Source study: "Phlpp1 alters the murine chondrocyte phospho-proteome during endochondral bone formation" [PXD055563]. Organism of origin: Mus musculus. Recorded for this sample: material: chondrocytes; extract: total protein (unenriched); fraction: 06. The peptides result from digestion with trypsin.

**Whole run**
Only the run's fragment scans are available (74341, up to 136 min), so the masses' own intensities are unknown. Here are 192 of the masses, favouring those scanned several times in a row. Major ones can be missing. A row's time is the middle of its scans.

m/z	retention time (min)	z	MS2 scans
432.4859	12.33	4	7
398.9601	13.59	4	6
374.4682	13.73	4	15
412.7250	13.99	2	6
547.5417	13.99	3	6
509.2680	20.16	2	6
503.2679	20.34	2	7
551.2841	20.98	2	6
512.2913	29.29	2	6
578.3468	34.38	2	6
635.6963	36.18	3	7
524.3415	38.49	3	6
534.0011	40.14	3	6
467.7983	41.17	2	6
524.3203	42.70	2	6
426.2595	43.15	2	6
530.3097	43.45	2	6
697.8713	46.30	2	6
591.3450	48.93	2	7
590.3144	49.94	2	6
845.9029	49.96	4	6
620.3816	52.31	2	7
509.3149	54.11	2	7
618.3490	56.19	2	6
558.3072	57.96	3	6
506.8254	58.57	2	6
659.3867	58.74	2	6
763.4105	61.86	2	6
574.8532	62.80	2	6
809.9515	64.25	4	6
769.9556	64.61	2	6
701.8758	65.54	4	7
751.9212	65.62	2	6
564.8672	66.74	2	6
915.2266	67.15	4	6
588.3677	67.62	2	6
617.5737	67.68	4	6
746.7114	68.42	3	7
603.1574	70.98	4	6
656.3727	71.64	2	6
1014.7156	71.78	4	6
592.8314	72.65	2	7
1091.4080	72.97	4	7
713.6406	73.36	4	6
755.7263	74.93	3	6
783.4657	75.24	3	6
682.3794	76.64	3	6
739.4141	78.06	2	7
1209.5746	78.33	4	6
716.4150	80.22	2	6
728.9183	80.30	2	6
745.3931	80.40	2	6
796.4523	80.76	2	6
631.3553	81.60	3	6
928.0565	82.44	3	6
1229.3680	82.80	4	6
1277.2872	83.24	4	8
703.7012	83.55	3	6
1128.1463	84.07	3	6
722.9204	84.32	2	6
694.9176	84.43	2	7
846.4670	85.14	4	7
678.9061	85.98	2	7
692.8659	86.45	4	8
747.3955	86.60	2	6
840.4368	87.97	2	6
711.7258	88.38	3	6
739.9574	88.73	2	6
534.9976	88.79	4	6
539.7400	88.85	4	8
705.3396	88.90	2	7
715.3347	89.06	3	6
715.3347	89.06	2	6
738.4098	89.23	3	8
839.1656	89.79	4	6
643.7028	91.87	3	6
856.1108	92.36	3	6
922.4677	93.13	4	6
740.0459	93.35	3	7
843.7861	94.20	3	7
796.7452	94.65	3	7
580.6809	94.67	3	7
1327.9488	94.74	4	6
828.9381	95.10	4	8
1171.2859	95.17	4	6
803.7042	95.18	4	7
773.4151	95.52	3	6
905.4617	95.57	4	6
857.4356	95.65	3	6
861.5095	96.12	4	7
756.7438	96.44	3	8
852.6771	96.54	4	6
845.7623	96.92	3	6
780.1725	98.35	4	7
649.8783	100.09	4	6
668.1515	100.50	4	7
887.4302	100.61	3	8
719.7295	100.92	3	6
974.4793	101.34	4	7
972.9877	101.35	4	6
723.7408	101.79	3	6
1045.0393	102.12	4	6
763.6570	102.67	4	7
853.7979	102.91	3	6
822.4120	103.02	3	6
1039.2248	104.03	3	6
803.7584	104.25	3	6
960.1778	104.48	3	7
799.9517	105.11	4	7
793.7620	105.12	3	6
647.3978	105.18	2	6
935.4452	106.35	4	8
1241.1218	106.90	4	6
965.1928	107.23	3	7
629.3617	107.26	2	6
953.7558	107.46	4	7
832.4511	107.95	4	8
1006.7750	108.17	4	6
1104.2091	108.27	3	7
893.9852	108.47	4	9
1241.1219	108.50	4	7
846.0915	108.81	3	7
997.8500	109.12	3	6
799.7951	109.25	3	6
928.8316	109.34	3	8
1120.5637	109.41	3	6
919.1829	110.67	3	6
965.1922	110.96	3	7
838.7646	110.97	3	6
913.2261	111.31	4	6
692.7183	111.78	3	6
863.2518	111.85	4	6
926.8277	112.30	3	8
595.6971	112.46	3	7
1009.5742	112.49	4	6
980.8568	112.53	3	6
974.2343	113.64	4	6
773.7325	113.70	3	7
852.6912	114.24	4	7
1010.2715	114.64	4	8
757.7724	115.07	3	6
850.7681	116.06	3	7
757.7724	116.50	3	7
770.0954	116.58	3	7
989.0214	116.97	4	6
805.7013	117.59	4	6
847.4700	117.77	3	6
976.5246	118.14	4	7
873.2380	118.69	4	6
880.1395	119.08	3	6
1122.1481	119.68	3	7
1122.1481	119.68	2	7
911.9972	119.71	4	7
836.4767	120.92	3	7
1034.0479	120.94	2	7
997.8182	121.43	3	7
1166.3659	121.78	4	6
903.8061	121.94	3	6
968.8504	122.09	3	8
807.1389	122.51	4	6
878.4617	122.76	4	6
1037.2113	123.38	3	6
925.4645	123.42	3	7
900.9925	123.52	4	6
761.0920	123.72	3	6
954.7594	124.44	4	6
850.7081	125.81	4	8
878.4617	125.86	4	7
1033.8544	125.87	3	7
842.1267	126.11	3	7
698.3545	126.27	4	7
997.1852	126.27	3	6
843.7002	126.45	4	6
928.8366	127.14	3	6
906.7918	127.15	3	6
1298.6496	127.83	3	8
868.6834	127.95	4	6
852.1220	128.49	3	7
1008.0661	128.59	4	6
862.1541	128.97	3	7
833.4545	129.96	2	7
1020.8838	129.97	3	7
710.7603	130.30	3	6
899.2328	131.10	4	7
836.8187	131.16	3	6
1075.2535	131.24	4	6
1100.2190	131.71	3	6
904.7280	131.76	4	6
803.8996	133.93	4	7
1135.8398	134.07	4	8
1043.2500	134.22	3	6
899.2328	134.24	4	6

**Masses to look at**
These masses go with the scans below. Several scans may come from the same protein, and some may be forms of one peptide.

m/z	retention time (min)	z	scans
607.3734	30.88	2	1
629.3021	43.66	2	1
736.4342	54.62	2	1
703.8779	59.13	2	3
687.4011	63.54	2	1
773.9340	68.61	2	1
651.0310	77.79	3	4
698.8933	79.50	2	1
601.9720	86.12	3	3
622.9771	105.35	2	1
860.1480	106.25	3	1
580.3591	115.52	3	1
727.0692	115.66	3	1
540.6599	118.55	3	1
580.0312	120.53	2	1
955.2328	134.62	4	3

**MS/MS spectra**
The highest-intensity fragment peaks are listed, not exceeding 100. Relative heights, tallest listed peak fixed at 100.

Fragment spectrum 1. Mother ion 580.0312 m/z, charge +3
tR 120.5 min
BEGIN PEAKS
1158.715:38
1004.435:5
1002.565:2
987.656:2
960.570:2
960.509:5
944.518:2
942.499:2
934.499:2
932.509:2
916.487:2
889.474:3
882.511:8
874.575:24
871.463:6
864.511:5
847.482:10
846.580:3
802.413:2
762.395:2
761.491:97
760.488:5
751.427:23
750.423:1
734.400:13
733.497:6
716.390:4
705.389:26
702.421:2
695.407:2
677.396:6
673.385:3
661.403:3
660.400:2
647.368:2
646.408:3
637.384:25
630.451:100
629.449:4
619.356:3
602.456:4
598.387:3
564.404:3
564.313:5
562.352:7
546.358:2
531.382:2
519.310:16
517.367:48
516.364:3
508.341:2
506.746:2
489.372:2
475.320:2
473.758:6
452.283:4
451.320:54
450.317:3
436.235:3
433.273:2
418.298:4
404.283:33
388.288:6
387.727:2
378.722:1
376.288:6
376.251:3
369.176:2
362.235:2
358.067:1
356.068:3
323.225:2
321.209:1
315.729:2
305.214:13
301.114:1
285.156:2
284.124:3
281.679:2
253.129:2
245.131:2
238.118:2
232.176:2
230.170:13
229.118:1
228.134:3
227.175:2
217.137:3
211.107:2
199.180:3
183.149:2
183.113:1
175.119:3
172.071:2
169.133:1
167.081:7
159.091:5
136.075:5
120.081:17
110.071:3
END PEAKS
Top candidate: [TMTpro]-VIIMILNGEK[TMTpro]
ID confidence: 99%
Alternative assignments: nothing close
From: Coatomer subunit beta (Copb1, Q9JIF7)
Fragment annotation:
- internal NG, 172.071
- internal II-CO, 199.180
- internal IM-CO, 217.137
- internal II, 227.175
- internal LN, 228.134
- internal IM, 245.131
- y2-H2O 2+, 281.679
- internal LNG, 285.156
- internal NGE, 301.114
- intact tag, 305.214
- a1, 376.288
- b1, 404.283
- y1, 451.320
- a2, 489.372
- b2, 517.367
- y2-H2O, 562.352
- a3, 602.456
- b3, 630.451
- y3, 637.384
- a4, 733.497
- y4-NH3, 734.400
- y4, 751.427
- b4, 761.491
- a5, 846.580
- y5-NH3, 847.482
- y5, 864.511
- b5, 874.575
- y6-NH3, 960.570
- b6, 987.656
- b8, 1158.715

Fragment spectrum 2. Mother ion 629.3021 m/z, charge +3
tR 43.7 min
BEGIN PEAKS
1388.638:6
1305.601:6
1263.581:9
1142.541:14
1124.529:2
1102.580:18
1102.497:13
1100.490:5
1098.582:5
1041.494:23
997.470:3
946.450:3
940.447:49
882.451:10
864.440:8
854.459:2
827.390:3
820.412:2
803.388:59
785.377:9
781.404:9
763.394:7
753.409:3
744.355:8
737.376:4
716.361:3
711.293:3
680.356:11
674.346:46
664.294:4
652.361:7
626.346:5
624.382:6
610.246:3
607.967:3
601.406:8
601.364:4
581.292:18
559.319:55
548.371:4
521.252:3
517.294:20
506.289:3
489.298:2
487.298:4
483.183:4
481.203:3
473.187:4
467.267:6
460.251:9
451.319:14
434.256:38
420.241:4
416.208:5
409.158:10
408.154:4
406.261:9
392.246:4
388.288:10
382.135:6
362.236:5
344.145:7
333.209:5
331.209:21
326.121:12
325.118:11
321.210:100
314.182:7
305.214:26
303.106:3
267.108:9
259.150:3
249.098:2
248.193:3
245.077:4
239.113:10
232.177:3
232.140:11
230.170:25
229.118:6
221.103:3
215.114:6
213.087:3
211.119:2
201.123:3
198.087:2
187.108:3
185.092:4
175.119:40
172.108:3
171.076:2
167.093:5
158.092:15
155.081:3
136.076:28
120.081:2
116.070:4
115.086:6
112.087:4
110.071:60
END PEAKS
Top candidate: [TMTpro]-EM[Oxidation]YTTHEDVEVGR
ID confidence: 99%
Alternative assignments: nothing close
From: Chondroitin sulfate synthase 3 (Chsy3, Q5DTK1) (or a close relative)
Fragment annotation:
- Imm-H, 110.071
- Imm-R-NH3, 112.087
- Imm-Y, 136.076
- y1-NH3, 158.092
- y1, 175.119
- internal VE-CO, 201.123
- internal TH-CO, 211.119
- y2-NH3, 215.114
- internal TH-H2O, 221.103
- internal VE, 229.118
- y2, 232.140
- internal TH, 239.113
- internal ED, 245.077
- internal HE-H2O, 249.098
- internal HE, 267.108
- intact tag, 305.214
- y3-NH3, 314.182
- y3, 331.209
- internal EDV, 344.145
- internal HED, 382.135
- a1, 406.261
- b1, 434.256
- y4, 460.251
- internal EDVE, 473.187
- internal HEDV, 481.203
- internal THED, 483.183
- b2-CH4SO, 517.294
- y9 2+, 521.252
- y5, 559.319
- b2, 581.292
- prec-CH4SO 3+, 607.967
- b8 2+, 664.294
- y6, 674.346
- b3-CH4SO, 680.356
- a3, 716.361
- b3, 744.355
- b4-CH4SO, 781.404
- y7-H2O, 785.377
- y7, 803.388
- b4-H2O, 827.390
- b5-CH4SO, 882.451
- y8, 940.447
- b5, 946.450
- y9, 1041.494
- y10-H2O, 1124.529
- y10, 1142.541
- b8-CH4SO, 1263.581
- y11, 1305.601
- y12-CH4SO, 1388.638

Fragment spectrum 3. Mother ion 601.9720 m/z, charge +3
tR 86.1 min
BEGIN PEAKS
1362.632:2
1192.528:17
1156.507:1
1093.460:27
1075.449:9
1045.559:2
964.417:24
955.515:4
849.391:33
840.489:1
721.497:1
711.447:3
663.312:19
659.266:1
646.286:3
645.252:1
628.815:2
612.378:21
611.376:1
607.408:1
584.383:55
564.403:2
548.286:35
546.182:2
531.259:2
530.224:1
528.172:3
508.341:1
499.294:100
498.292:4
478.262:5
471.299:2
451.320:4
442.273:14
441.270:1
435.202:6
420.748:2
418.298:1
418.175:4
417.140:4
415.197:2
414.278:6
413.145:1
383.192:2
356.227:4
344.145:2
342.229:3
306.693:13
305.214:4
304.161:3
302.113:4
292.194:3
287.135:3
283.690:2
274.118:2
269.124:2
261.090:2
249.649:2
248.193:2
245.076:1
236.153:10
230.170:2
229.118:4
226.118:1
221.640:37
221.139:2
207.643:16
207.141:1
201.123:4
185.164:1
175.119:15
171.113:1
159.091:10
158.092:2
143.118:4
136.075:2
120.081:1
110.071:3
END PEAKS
Top candidate: [TMTpro]-HGIVEDWDLMER
ID confidence: 99%
Alternative assignments: nothing close
From: Actin-related protein 3 (Actr3, Q99JY9) (or a close relative)
Fragment annotation:
- Imm-H, 110.071
- internal GI-CO, 143.118
- y1-NH3, 158.092
- Imm-W, 159.091
- internal GI, 171.113
- y1, 175.119
- internal VE-CO, 201.123
- b1 2+, 221.640
- internal VE, 229.118
- internal ED, 245.076
- internal ME, 261.090
- internal DW-CO, 274.118
- y2-NH3, 287.135
- internal DW, 302.113
- y2, 304.161
- intact tag, 305.214
- b3 2+, 306.693
- internal VED, 344.145
- b4 2+, 356.227
- a1, 414.278
- internal WDL, 415.197
- internal DWD, 417.140
- y3-NH3, 418.175
- b5 2+, 420.748
- y3, 435.202
- b1, 442.273
- a2, 471.299
- b6 2+, 478.262
- b2, 499.294
- internal VEDW, 530.224
- y4-NH3, 531.259
- internal EDWD, 546.182
- y4, 548.286
- a3, 584.383
- b3, 612.378
- b8 2+, 628.815
- y5-NH3, 646.286
- y5, 663.312
- b4, 711.447
- b5, 840.489
- y6, 849.391
- b6, 955.515
- y7, 964.417
- y8-H2O, 1075.449
- y8, 1093.460
- y9, 1192.528
- y11, 1362.632

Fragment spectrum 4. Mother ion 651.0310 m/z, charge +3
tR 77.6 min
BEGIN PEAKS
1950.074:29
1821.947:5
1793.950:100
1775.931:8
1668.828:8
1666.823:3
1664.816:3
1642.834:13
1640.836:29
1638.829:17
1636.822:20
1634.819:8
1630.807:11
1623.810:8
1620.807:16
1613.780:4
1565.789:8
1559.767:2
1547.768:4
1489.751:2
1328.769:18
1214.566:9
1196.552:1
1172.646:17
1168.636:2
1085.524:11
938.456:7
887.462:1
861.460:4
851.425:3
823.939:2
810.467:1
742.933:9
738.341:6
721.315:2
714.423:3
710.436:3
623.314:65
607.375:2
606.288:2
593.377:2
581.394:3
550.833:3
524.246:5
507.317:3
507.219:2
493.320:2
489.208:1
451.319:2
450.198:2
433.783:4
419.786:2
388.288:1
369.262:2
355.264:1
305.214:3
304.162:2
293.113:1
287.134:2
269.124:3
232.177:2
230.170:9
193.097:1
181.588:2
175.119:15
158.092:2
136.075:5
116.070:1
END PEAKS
Top candidate: [TMTpro]-K[TMTpro]EFSIDVGYER
ID confidence: 99%
Alternative assignments: nothing close
From: Actin-related protein 3 (Actr3, Q99JY9)
Fragment annotation:
- Imm-Y, 136.075
- y1-NH3, 158.092
- y1, 175.119
- y2-NH3, 287.134
- y2, 304.162
- intact tag, 305.214
- b1 2+, 369.262
- b2 2+, 433.783
- y3-NH3, 450.198
- y4-NH3, 507.219
- b3 2+, 507.317
- y4, 524.246
- b4 2+, 550.833
- y5-NH3, 606.288
- b5 2+, 607.375
- y5, 623.314
- b7 2+, 714.423
- y6-NH3, 721.315
- y6, 738.341
- b8 2+, 742.933
- y7, 851.425
- y8, 938.456
- y9, 1085.524
- y10-H2O, 1196.552
- y10, 1214.566
- b6, 1328.769

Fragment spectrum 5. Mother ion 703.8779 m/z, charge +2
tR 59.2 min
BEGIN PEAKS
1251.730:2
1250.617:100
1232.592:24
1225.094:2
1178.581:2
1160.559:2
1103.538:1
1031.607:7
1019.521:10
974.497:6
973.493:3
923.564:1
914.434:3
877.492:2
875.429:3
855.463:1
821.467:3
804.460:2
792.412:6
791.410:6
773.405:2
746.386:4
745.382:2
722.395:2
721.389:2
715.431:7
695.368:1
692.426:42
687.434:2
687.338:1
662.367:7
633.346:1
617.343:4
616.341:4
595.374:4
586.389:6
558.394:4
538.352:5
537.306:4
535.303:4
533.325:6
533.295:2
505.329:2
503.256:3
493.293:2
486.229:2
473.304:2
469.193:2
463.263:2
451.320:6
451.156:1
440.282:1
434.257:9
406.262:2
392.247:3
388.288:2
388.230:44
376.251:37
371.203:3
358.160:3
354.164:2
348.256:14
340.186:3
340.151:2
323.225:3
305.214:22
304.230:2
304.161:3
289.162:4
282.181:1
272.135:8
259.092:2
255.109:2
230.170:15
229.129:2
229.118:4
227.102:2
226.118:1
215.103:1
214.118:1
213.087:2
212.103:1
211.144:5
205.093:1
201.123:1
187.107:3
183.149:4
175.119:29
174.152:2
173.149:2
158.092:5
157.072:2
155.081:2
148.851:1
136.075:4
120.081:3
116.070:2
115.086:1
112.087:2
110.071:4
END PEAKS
Top candidate: [TMTpro]-EVEELDVNR
ID confidence: 98%
Alternative assignments: nothing close
From: Chondroitin sulfate synthase 3 (Chsy3, Q5DTK1)
Fragment annotation:
- Imm-R-NH3, 112.087
- y1-NH3, 158.092
- y1, 175.119
- y2-NH3, 272.135
- y2, 289.162
- intact tag, 305.214
- internal VEE-H2O, 340.151
- internal VEE, 358.160
- y3-NH3, 371.203
- y3, 388.230
- a1, 406.262
- b1, 434.257
- y4-NH3, 486.229
- y4, 503.256
- a2, 505.329
- b2, 533.325
- y5, 616.341
- b3, 662.367
- prec-NH3 2+, 695.368
- y6, 745.382
- b4-H2O, 773.405
- b4, 791.410
- y8, 973.493
- b6, 1019.521

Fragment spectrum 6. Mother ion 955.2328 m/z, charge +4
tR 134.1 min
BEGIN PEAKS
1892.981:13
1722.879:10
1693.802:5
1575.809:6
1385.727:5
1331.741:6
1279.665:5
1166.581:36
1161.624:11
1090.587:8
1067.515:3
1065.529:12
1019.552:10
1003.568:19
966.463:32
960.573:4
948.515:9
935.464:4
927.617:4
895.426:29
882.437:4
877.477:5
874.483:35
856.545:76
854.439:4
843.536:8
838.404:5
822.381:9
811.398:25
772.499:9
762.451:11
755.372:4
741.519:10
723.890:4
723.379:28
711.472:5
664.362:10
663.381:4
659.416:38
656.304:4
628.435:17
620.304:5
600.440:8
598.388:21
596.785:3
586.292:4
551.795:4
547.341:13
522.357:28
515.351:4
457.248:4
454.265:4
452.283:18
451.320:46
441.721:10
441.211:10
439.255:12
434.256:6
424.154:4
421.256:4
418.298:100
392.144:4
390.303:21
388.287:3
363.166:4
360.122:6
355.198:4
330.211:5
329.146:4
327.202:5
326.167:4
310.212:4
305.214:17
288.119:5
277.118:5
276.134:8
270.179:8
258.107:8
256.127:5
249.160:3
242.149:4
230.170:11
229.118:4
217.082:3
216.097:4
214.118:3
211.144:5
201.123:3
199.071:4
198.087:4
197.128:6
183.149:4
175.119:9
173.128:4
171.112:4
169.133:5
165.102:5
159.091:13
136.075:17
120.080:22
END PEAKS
Top candidate: [TMTpro]-FPDM[Oxidation]AANVIPVLM[Oxidation]EFLSDSNEAAAADVLEFVR
ID confidence: 99%
Alternative assignments: nothing close
From: Coatomer subunit beta (Copb1, Q9JIF7)
Fragment annotation:
- Imm-F, 120.080
- y1, 175.119
- internal AAA, 214.118
- internal AAD, 258.107
- intact tag, 305.214
- internal VIP, 310.212
- internal NVI, 327.202
- internal AAAD, 329.146
- internal PDM[Oxidation], 360.122
- y3, 421.256
- internal M[Oxidation]EF, 424.154
- b1, 452.283
- internal PVLM[Oxidation], 457.248
- internal PVLM[Oxidation]E, 586.292
- y5, 663.381
- b3, 664.362
- y6, 762.451
- b4, 811.398
- y16-H2O 2+, 838.404
- a5, 854.439
- y7, 877.477
- b5, 882.437
- y17-NH3 2+, 895.426
- b6-H2O, 935.464
- y8, 948.515
- y9, 1019.552
- b7, 1067.515
- y10, 1090.587
- y11, 1161.624
- b8, 1166.581
- b9, 1279.665
- y16, 1693.802

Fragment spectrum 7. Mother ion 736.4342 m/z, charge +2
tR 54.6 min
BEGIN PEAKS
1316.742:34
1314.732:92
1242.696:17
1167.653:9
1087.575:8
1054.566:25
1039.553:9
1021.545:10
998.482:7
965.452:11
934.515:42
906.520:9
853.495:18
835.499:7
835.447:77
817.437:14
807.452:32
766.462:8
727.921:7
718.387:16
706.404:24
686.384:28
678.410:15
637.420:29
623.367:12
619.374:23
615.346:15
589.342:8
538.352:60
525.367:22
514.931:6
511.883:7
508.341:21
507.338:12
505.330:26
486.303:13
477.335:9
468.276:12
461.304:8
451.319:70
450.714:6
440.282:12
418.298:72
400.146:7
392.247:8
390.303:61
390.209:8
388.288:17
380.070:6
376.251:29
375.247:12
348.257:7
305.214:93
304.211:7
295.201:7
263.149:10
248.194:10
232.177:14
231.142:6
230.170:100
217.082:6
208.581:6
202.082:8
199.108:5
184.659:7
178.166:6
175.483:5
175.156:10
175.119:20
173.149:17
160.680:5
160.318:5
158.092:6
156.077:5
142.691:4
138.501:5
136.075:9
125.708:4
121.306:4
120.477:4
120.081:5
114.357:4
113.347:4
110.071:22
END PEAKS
Top candidate: [TMTpro]-LSNSEVSK[TMTpro]
ID confidence: 99%
Alternative assignments: nothing close
From: Chondroitin sulfate synthase 3 (Chsy3, Q5DTK1)
Fragment annotation:
- intact tag, 305.214
- a1, 390.303
- b1, 418.298
- y1, 451.319
- a2, 477.335
- b2, 505.330
- y2, 538.352
- b3, 619.374
- y3, 637.420
- a4, 678.410
- b4, 706.404
- prec-NH3 2+, 727.921
- y4, 766.462
- a5, 807.452
- b5-H2O, 817.437
- b5, 835.447
- y5, 853.495
- a6, 906.520
- b6, 934.515
- b7, 1021.545
- y7, 1054.566

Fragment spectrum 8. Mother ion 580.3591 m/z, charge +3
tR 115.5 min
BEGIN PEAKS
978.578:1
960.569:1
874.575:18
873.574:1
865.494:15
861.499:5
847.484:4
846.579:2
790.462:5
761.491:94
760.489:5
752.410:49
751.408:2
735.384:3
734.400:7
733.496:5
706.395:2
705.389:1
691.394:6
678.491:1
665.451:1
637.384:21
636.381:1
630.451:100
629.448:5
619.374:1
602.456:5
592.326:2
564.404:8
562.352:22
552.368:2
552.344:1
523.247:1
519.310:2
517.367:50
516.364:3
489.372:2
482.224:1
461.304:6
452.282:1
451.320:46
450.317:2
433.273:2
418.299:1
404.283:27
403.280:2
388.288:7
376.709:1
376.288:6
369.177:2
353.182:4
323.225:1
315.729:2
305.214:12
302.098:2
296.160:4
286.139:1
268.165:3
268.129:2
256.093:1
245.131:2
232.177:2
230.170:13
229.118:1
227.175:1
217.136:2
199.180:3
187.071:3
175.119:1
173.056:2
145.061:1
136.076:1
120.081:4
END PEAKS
Against scan 1, the neutral mass is about 0.98 Da heavier. The peaks in common include scan 1's b1, b2, b3, b4, b5, y1 and y3. Shifted by that mass: that scan's y4 to 752.410, y5 to 865.494.
Top candidate: [TMTpro]-VIIMILN[Deamidated]GEK[TMTpro]
ID confidence: 99%
Alternative assignments: nothing close
From: Coatomer subunit beta (Copb1, Q9JIF7)
Fragment annotation:
- internal N[Deamidated]G-CO, 145.061
- internal N[Deamidated]G, 173.056
- internal GE, 187.071
- internal II-CO, 199.180
- internal IM-CO, 217.136
- internal II, 227.175
- internal LN[Deamidated], 229.118
- internal IM, 245.131
- internal LN[Deamidated]G, 286.139
- internal N[Deamidated]GE, 302.098
- intact tag, 305.214
- a1, 376.288
- y4 2+, 376.709
- b1, 404.283
- y1, 451.320
- a2, 489.372
- b2, 517.367
- y2-H2O, 562.352
- a3, 602.456
- y3-H2O, 619.374
- b3, 630.451
- y3, 637.384
- a4, 733.496
- y4-H2O, 734.400
- y4-NH3, 735.384
- y4, 752.410
- b4, 761.491
- a5, 846.579
- y5-H2O, 847.484
- y5, 865.494
- b5, 874.575
- y6-H2O, 960.569
- y6, 978.578

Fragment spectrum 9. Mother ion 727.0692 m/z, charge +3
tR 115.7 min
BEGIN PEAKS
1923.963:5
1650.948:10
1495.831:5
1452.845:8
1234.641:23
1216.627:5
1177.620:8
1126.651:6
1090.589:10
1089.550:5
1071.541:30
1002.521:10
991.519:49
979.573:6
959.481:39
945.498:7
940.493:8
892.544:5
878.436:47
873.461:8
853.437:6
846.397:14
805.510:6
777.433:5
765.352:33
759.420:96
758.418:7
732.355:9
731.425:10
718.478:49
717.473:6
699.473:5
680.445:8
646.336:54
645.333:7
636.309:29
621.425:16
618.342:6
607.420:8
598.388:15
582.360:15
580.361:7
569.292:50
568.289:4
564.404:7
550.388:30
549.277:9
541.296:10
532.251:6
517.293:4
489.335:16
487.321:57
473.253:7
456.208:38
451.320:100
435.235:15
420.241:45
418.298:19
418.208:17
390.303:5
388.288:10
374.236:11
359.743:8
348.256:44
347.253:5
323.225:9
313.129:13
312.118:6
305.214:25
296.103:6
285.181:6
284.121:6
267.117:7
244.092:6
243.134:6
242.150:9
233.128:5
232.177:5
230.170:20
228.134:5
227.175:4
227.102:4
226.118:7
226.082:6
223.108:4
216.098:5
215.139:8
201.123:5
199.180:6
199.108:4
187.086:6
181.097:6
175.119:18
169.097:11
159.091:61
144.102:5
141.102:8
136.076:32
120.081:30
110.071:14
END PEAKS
Top candidate: [TMTpro]-C[Trioxidation]IYNLLQSSSPAVK[TMTpro]
ID confidence: 90%
Alternative assignments: nothing close
From: Coatomer subunit beta (Copb1, Q9JIF7)
Fragment annotation:
- Imm-Y, 136.076
- intact tag, 305.214
- y4 2+, 359.743
- y1, 451.320
- b1, 456.208
- a2, 541.296
- y2, 550.388
- b2, 569.292
- y3, 621.425
- y4, 718.478
- b3, 732.355
- y5, 805.510
- b4, 846.397
- y6, 892.544
- b5, 959.481
- y7, 979.573

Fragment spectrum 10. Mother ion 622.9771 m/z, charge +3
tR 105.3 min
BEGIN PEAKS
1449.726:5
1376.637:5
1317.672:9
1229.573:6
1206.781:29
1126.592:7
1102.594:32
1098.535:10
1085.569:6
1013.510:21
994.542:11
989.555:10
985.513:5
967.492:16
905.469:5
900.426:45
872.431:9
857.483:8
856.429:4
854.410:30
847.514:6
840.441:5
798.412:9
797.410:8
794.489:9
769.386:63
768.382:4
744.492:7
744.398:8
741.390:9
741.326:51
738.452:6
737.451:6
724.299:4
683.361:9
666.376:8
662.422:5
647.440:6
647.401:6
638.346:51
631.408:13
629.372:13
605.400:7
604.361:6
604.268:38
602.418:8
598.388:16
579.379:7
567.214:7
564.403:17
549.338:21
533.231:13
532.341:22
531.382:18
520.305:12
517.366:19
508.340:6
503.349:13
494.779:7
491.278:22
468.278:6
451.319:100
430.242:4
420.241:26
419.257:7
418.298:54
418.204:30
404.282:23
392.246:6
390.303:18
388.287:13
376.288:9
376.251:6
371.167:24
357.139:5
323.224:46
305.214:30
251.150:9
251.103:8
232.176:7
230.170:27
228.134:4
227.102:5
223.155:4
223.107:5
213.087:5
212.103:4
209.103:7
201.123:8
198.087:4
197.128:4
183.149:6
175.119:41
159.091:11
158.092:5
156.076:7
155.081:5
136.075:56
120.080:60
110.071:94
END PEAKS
Top candidate: [TMTpro]-N[Deamidated]AFMMLIHADQDR
ID confidence: 98%
Alternative assignments: nothing close
From: Coatomer subunit beta (Copb1, Q9JIF7)
Fragment annotation:
- Imm-H, 110.071
- Imm-F, 120.080
- y1-NH3, 158.092
- y1, 175.119
- internal HA, 209.103
- internal IH-CO, 223.155
- internal IH, 251.150
- intact tag, 305.214
- y6 2+, 371.167
- a1, 392.246
- y3, 418.204
- b1, 420.241
- b2, 491.278
- y4, 533.231
- y5, 604.268
- b3, 638.346
- y6-NH3, 724.299
- y6, 741.326
- a4, 741.390
- b4, 769.386
- y7, 854.410
- a5, 872.431
- b5, 900.426
- y8, 967.492
- a6, 985.513
- b6, 1013.510
- y9, 1098.535
- b7, 1126.592
- y10, 1229.573
- b9-NH3, 1317.672
- y11, 1376.637
- b10, 1449.726

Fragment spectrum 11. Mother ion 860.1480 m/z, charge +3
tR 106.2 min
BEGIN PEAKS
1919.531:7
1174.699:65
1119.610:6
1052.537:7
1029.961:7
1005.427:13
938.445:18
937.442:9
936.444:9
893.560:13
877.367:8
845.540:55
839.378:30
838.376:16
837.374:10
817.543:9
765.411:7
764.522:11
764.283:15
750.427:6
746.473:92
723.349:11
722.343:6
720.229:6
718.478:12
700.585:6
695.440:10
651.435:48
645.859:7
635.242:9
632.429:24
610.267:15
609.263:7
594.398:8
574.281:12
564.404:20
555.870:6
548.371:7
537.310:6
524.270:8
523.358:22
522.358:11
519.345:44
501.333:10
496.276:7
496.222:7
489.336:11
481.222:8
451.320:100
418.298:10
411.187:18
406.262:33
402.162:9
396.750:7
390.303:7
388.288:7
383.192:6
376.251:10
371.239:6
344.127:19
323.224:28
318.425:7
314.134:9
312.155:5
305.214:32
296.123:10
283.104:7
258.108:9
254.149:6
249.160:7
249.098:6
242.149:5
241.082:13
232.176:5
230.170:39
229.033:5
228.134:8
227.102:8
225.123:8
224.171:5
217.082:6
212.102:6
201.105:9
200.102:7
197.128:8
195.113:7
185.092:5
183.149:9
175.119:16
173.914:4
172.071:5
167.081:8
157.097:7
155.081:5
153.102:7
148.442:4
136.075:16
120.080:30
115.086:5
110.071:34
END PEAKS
Top candidate: [TMTpro]-TLINVPMDSEPPSEISLK[TMTpro]
ID confidence: 99%
Alternative assignments: nothing close
From: Coatomer subunit beta (Copb1, Q9JIF7)
Fragment annotation:
- internal SEP-H2O, 296.123
- intact tag, 305.214
- internal SEP, 314.134
- internal PMD, 344.127
- b1, 406.262
- internal SEPP, 411.187
- y1, 451.320
- b2-H2O, 501.333
- b2, 519.345
- internal PPSEI, 524.270
- y2, 564.404
- b3, 632.429
- y3, 651.435
- a4, 718.478
- b4, 746.473
- y4, 764.522
- a5, 817.543
- b5, 845.540
- y5, 893.560
- y8, 1174.699

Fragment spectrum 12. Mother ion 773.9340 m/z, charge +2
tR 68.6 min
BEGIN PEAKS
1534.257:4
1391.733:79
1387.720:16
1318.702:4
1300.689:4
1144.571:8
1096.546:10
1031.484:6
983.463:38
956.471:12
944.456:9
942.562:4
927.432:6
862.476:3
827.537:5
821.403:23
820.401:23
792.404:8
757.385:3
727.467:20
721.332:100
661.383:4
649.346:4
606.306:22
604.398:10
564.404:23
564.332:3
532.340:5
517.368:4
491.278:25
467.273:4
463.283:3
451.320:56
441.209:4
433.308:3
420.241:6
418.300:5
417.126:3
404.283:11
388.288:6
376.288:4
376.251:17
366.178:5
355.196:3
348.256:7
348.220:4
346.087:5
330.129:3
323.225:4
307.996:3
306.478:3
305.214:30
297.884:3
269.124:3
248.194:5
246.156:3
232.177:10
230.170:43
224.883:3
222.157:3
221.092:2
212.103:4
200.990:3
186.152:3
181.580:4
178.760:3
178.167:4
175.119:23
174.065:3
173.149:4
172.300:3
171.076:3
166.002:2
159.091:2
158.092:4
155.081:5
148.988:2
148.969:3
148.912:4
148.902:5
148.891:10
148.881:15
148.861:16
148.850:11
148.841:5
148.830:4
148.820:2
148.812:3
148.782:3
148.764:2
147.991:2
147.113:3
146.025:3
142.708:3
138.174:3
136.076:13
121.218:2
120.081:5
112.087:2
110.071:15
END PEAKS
Top candidate: [TMTpro]-ADDDVYIK[TMTpro]
ID confidence: 99%
Alternative assignments: nothing close
From: Chondroitin sulfate synthase 3 (Chsy3, Q5DTK1) (or a close relative)
Fragment annotation:
- Imm-Y, 136.076
- intact tag, 305.214
- internal DDV, 330.129
- internal DDD, 346.087
- a1, 348.256
- b1, 376.251
- y1-H2O, 433.308
- y1, 451.320
- a2, 463.283
- b2, 491.278
- y2, 564.404
- b3, 606.306
- b4, 721.332
- y3, 727.467
- a5, 792.404
- b5, 820.401
- b5 iso1, 821.403
- b6, 983.463
- b7, 1096.546

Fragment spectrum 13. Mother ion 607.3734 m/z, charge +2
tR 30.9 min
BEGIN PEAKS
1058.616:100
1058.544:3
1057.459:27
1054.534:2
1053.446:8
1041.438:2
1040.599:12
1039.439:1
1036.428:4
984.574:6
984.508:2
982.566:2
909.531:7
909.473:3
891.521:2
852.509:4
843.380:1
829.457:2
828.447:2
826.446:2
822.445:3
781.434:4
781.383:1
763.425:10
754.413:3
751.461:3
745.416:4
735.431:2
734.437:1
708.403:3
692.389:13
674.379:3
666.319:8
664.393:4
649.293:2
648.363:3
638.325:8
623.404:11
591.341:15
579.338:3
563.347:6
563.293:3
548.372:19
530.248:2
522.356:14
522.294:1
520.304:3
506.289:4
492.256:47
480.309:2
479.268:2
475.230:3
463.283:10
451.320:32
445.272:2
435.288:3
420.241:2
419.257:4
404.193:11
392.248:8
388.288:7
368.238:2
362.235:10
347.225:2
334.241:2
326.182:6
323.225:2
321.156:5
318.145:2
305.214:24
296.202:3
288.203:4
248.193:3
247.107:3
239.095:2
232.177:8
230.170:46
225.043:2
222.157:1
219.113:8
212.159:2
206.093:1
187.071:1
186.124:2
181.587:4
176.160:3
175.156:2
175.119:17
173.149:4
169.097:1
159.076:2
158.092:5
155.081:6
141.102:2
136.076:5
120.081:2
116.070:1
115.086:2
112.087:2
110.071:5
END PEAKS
Top candidate: [TMTpro]-GASATAK[TMTpro]
ID confidence: 95%
Alternative assignments: nothing close
From: Phosphatidylinositol 3,4,5-trisphosphate 3-phosphatase and dual-specificity protein phosphatase PTEN (Pten, A0A024QYR9)
Fragment annotation:
- intact tag, 305.214
- a1, 334.241
- b1, 362.235
- y1, 451.320
- b3, 520.304
- y2, 522.356
- a4, 563.347
- b4, 591.341
- y3, 623.404
- a5, 664.393
- b5-H2O, 674.379
- b5, 692.389
- a6, 735.431
- b6-H2O, 745.416
- b6, 763.425
- y6, 852.509

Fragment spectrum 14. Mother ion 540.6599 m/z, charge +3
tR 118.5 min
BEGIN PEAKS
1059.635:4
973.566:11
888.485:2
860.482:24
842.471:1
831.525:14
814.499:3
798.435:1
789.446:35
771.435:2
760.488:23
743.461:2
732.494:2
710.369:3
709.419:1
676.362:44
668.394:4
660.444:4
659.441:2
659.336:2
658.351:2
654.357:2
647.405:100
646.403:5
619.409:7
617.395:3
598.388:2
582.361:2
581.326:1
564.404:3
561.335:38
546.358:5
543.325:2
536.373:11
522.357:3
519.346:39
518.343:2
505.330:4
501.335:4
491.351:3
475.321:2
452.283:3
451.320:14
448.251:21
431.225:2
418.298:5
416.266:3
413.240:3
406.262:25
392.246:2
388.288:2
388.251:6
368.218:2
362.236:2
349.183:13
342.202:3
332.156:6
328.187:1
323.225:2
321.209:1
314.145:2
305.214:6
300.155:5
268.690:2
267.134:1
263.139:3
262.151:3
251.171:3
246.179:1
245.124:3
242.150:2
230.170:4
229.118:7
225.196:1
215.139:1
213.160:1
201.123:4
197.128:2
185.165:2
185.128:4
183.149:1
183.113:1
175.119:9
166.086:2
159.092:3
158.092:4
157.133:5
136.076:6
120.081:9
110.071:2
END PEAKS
Top candidate: [TMTpro]-TLQLALDLVSSR
ID confidence: 99%
Alternative assignments: nothing close
From: Coatomer subunit beta (Copb1, Q9JIF7)
Fragment annotation:
- internal LA-CO, 157.133
- y1-NH3, 158.092
- y1, 175.119
- internal LA, 185.128
- internal LV-CO, 185.165
- internal LD-CO, 201.123
- internal LV, 213.160
- internal LD, 229.118
- internal LQ, 242.150
- y2-NH3, 245.124
- y2, 262.151
- internal ALD, 300.155
- intact tag, 305.214
- internal DLV, 328.187
- y3-NH3, 332.156
- internal LDL, 342.202
- y3, 349.183
- b1, 406.262
- internal LALD, 413.240
- y4-NH3, 431.225
- y4, 448.251
- a2, 491.351
- b2-H2O, 501.335
- b2, 519.346
- y5-H2O, 543.325
- y5, 561.335
- a3, 619.409
- b3, 647.405
- y6-H2O, 658.351
- y6-NH3, 659.336
- y6, 676.362
- a4, 732.494
- b4-NH3, 743.461
- b4, 760.488
- y7-H2O, 771.435
- y7, 789.446
- b5-NH3, 814.499
- b5, 831.525
- y8-H2O, 842.471
- y8, 860.482
- y9, 973.566
- b7, 1059.635

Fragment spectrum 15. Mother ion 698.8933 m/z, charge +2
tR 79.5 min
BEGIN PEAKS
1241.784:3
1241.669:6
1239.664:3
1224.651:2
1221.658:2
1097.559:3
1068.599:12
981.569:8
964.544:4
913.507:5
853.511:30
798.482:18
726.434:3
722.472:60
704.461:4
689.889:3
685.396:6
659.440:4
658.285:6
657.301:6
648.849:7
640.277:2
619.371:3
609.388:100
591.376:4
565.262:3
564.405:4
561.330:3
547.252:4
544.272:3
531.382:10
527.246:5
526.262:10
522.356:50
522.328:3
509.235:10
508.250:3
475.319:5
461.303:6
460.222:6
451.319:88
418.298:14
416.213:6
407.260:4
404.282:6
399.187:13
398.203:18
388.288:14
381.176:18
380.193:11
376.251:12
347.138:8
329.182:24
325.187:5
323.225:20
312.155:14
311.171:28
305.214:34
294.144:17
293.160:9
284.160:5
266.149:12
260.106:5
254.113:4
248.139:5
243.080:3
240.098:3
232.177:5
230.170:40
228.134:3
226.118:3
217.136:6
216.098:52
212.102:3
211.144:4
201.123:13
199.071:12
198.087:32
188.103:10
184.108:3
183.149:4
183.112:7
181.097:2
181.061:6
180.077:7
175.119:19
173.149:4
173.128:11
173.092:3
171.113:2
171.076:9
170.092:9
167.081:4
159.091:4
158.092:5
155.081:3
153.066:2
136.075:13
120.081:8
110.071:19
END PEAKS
Top candidate: QSLSQMLSAK[TMTpro]
ID confidence: 99%
Alternative assignments: nothing close
From: Coatomer subunit beta (Copb1, Q9JIF7)
Fragment annotation:
- internal SL-CO, 173.128
- internal SL-H2O, 183.112
- a2, 188.103
- b2-H2O, 198.087
- b2-NH3, 199.071
- internal SL, 201.123
- b2, 216.098
- internal QM, 260.106
- intact tag, 305.214
- b3-H2O, 311.171
- b3-NH3, 312.155
- b3, 329.182
- internal SQM, 347.138
- b4-H2O, 398.203
- b4-NH3, 399.187
- b4, 416.213
- y1, 451.319
- internal LSQM, 460.222
- y2, 522.356
- b5-H2O, 526.262
- b5-NH3, 527.246
- b5, 544.272
- y3-H2O, 591.376
- y3, 609.388
- b6-H2O, 657.301
- b6-NH3, 658.285
- prec-H2O 2+, 689.889
- y4-H2O, 704.461
- y4, 722.472
- y5, 853.511
- y6-NH3, 964.544
- y6, 981.569
- y7, 1068.599

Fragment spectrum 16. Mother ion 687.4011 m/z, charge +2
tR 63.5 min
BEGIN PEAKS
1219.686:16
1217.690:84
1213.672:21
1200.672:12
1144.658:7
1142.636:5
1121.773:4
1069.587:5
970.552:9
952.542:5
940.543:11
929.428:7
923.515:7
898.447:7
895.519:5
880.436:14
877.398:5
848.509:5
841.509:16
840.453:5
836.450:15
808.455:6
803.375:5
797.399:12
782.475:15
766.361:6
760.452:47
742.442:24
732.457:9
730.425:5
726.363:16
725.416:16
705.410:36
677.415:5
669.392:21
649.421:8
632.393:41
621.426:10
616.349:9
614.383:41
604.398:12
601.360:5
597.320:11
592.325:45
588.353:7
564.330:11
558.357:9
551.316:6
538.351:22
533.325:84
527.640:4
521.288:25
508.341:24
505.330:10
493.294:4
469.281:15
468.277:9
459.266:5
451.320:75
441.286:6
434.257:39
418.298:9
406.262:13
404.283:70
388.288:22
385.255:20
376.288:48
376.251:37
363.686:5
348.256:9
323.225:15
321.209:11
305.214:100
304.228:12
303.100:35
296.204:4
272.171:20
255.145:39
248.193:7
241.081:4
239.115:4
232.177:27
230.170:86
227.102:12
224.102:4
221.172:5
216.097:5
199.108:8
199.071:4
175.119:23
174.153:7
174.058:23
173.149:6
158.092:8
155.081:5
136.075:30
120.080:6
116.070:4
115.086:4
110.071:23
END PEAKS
Top candidate: [TMTpro]-ESALMSK[TMTpro]
ID confidence: 99%
Alternative assignments: nothing close
From: Chondroitin sulfate synthase 3 (Chsy3, Q5DTK1)
Fragment annotation:
- intact tag, 305.214
- a1, 406.262
- b1, 434.257
- y1, 451.320
- a2, 493.294
- b2, 521.288
- y2, 538.351
- a3, 564.330
- b3, 592.325
- y3, 669.392
- a4, 677.415
- b4, 705.410
- y4, 782.475
- a5, 808.455
- b5, 836.450
- y6-NH3, 923.515
- y6, 940.543

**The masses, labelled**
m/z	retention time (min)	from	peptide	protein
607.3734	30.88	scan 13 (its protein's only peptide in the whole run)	[TMTpro]-GASATAK[TMTpro]	Pten (rests on one peptide)
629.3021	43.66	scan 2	[TMTpro]-EM[Oxidation]YTTHEDVEVGR	Chsy3 (or a close relative)
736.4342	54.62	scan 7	[TMTpro]-LSNSEVSK[TMTpro]	Chsy3
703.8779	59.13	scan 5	[TMTpro]-EVEELDVNR	Chsy3
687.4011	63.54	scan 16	[TMTpro]-ESALMSK[TMTpro]	Chsy3
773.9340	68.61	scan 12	[TMTpro]-ADDDVYIK[TMTpro]	Chsy3 (or a close relative)
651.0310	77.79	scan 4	[TMTpro]-K[TMTpro]EFSIDVGYER	Actr3
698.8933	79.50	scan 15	QSLSQMLSAK[TMTpro]	Copb1
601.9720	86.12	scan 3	[TMTpro]-HGIVEDWDLMER	Actr3 (or a close relative)
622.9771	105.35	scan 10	[TMTpro]-N[Deamidated]AFMMLIHADQDR	Copb1
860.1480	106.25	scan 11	[TMTpro]-TLINVPMDSEPPSEISLK[TMTpro]	Copb1
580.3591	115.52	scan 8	[TMTpro]-VIIMILN[Deamidated]GEK[TMTpro]	Copb1
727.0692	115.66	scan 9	[TMTpro]-C[Trioxidation]IYNLLQSSSPAVK[TMTpro]	Copb1
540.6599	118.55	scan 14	[TMTpro]-TLQLALDLVSSR	Copb1
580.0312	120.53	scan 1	[TMTpro]-VIIMILNGEK[TMTpro]	Copb1
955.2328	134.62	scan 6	[TMTpro]-FPDM[Oxidation]AANVIPVLM[Oxidation]EFLSDSNEAAAADVLEFVR	Copb1

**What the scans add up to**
- Scans 1, 6, 8, 9, 10, 11, 14 and 15: 7 peptides of Coatomer subunit beta (Copb1, Q9JIF7). These scans cover residues 10-27, 45-54, 192-204, 248-261, 340-351, 394-425 and 637-646 of its 953 residues.
- Scans 2, 5, 7, 12 and 16: 5 peptides of Chondroitin sulfate synthase 3 (Chsy3, Q5DTK1). These scans cover residues 262-269, 337-349, 429-443 and 576-584 of its 884 residues. 2 of the peptides could also come from a close relative.
- Scans 3 and 4: 2 peptides of Actin-related protein 3 (Actr3, Q99JY9). These scans cover residues 80-91 and 265-275 of its 418 residues. 1 of the peptides could also come from a close relative.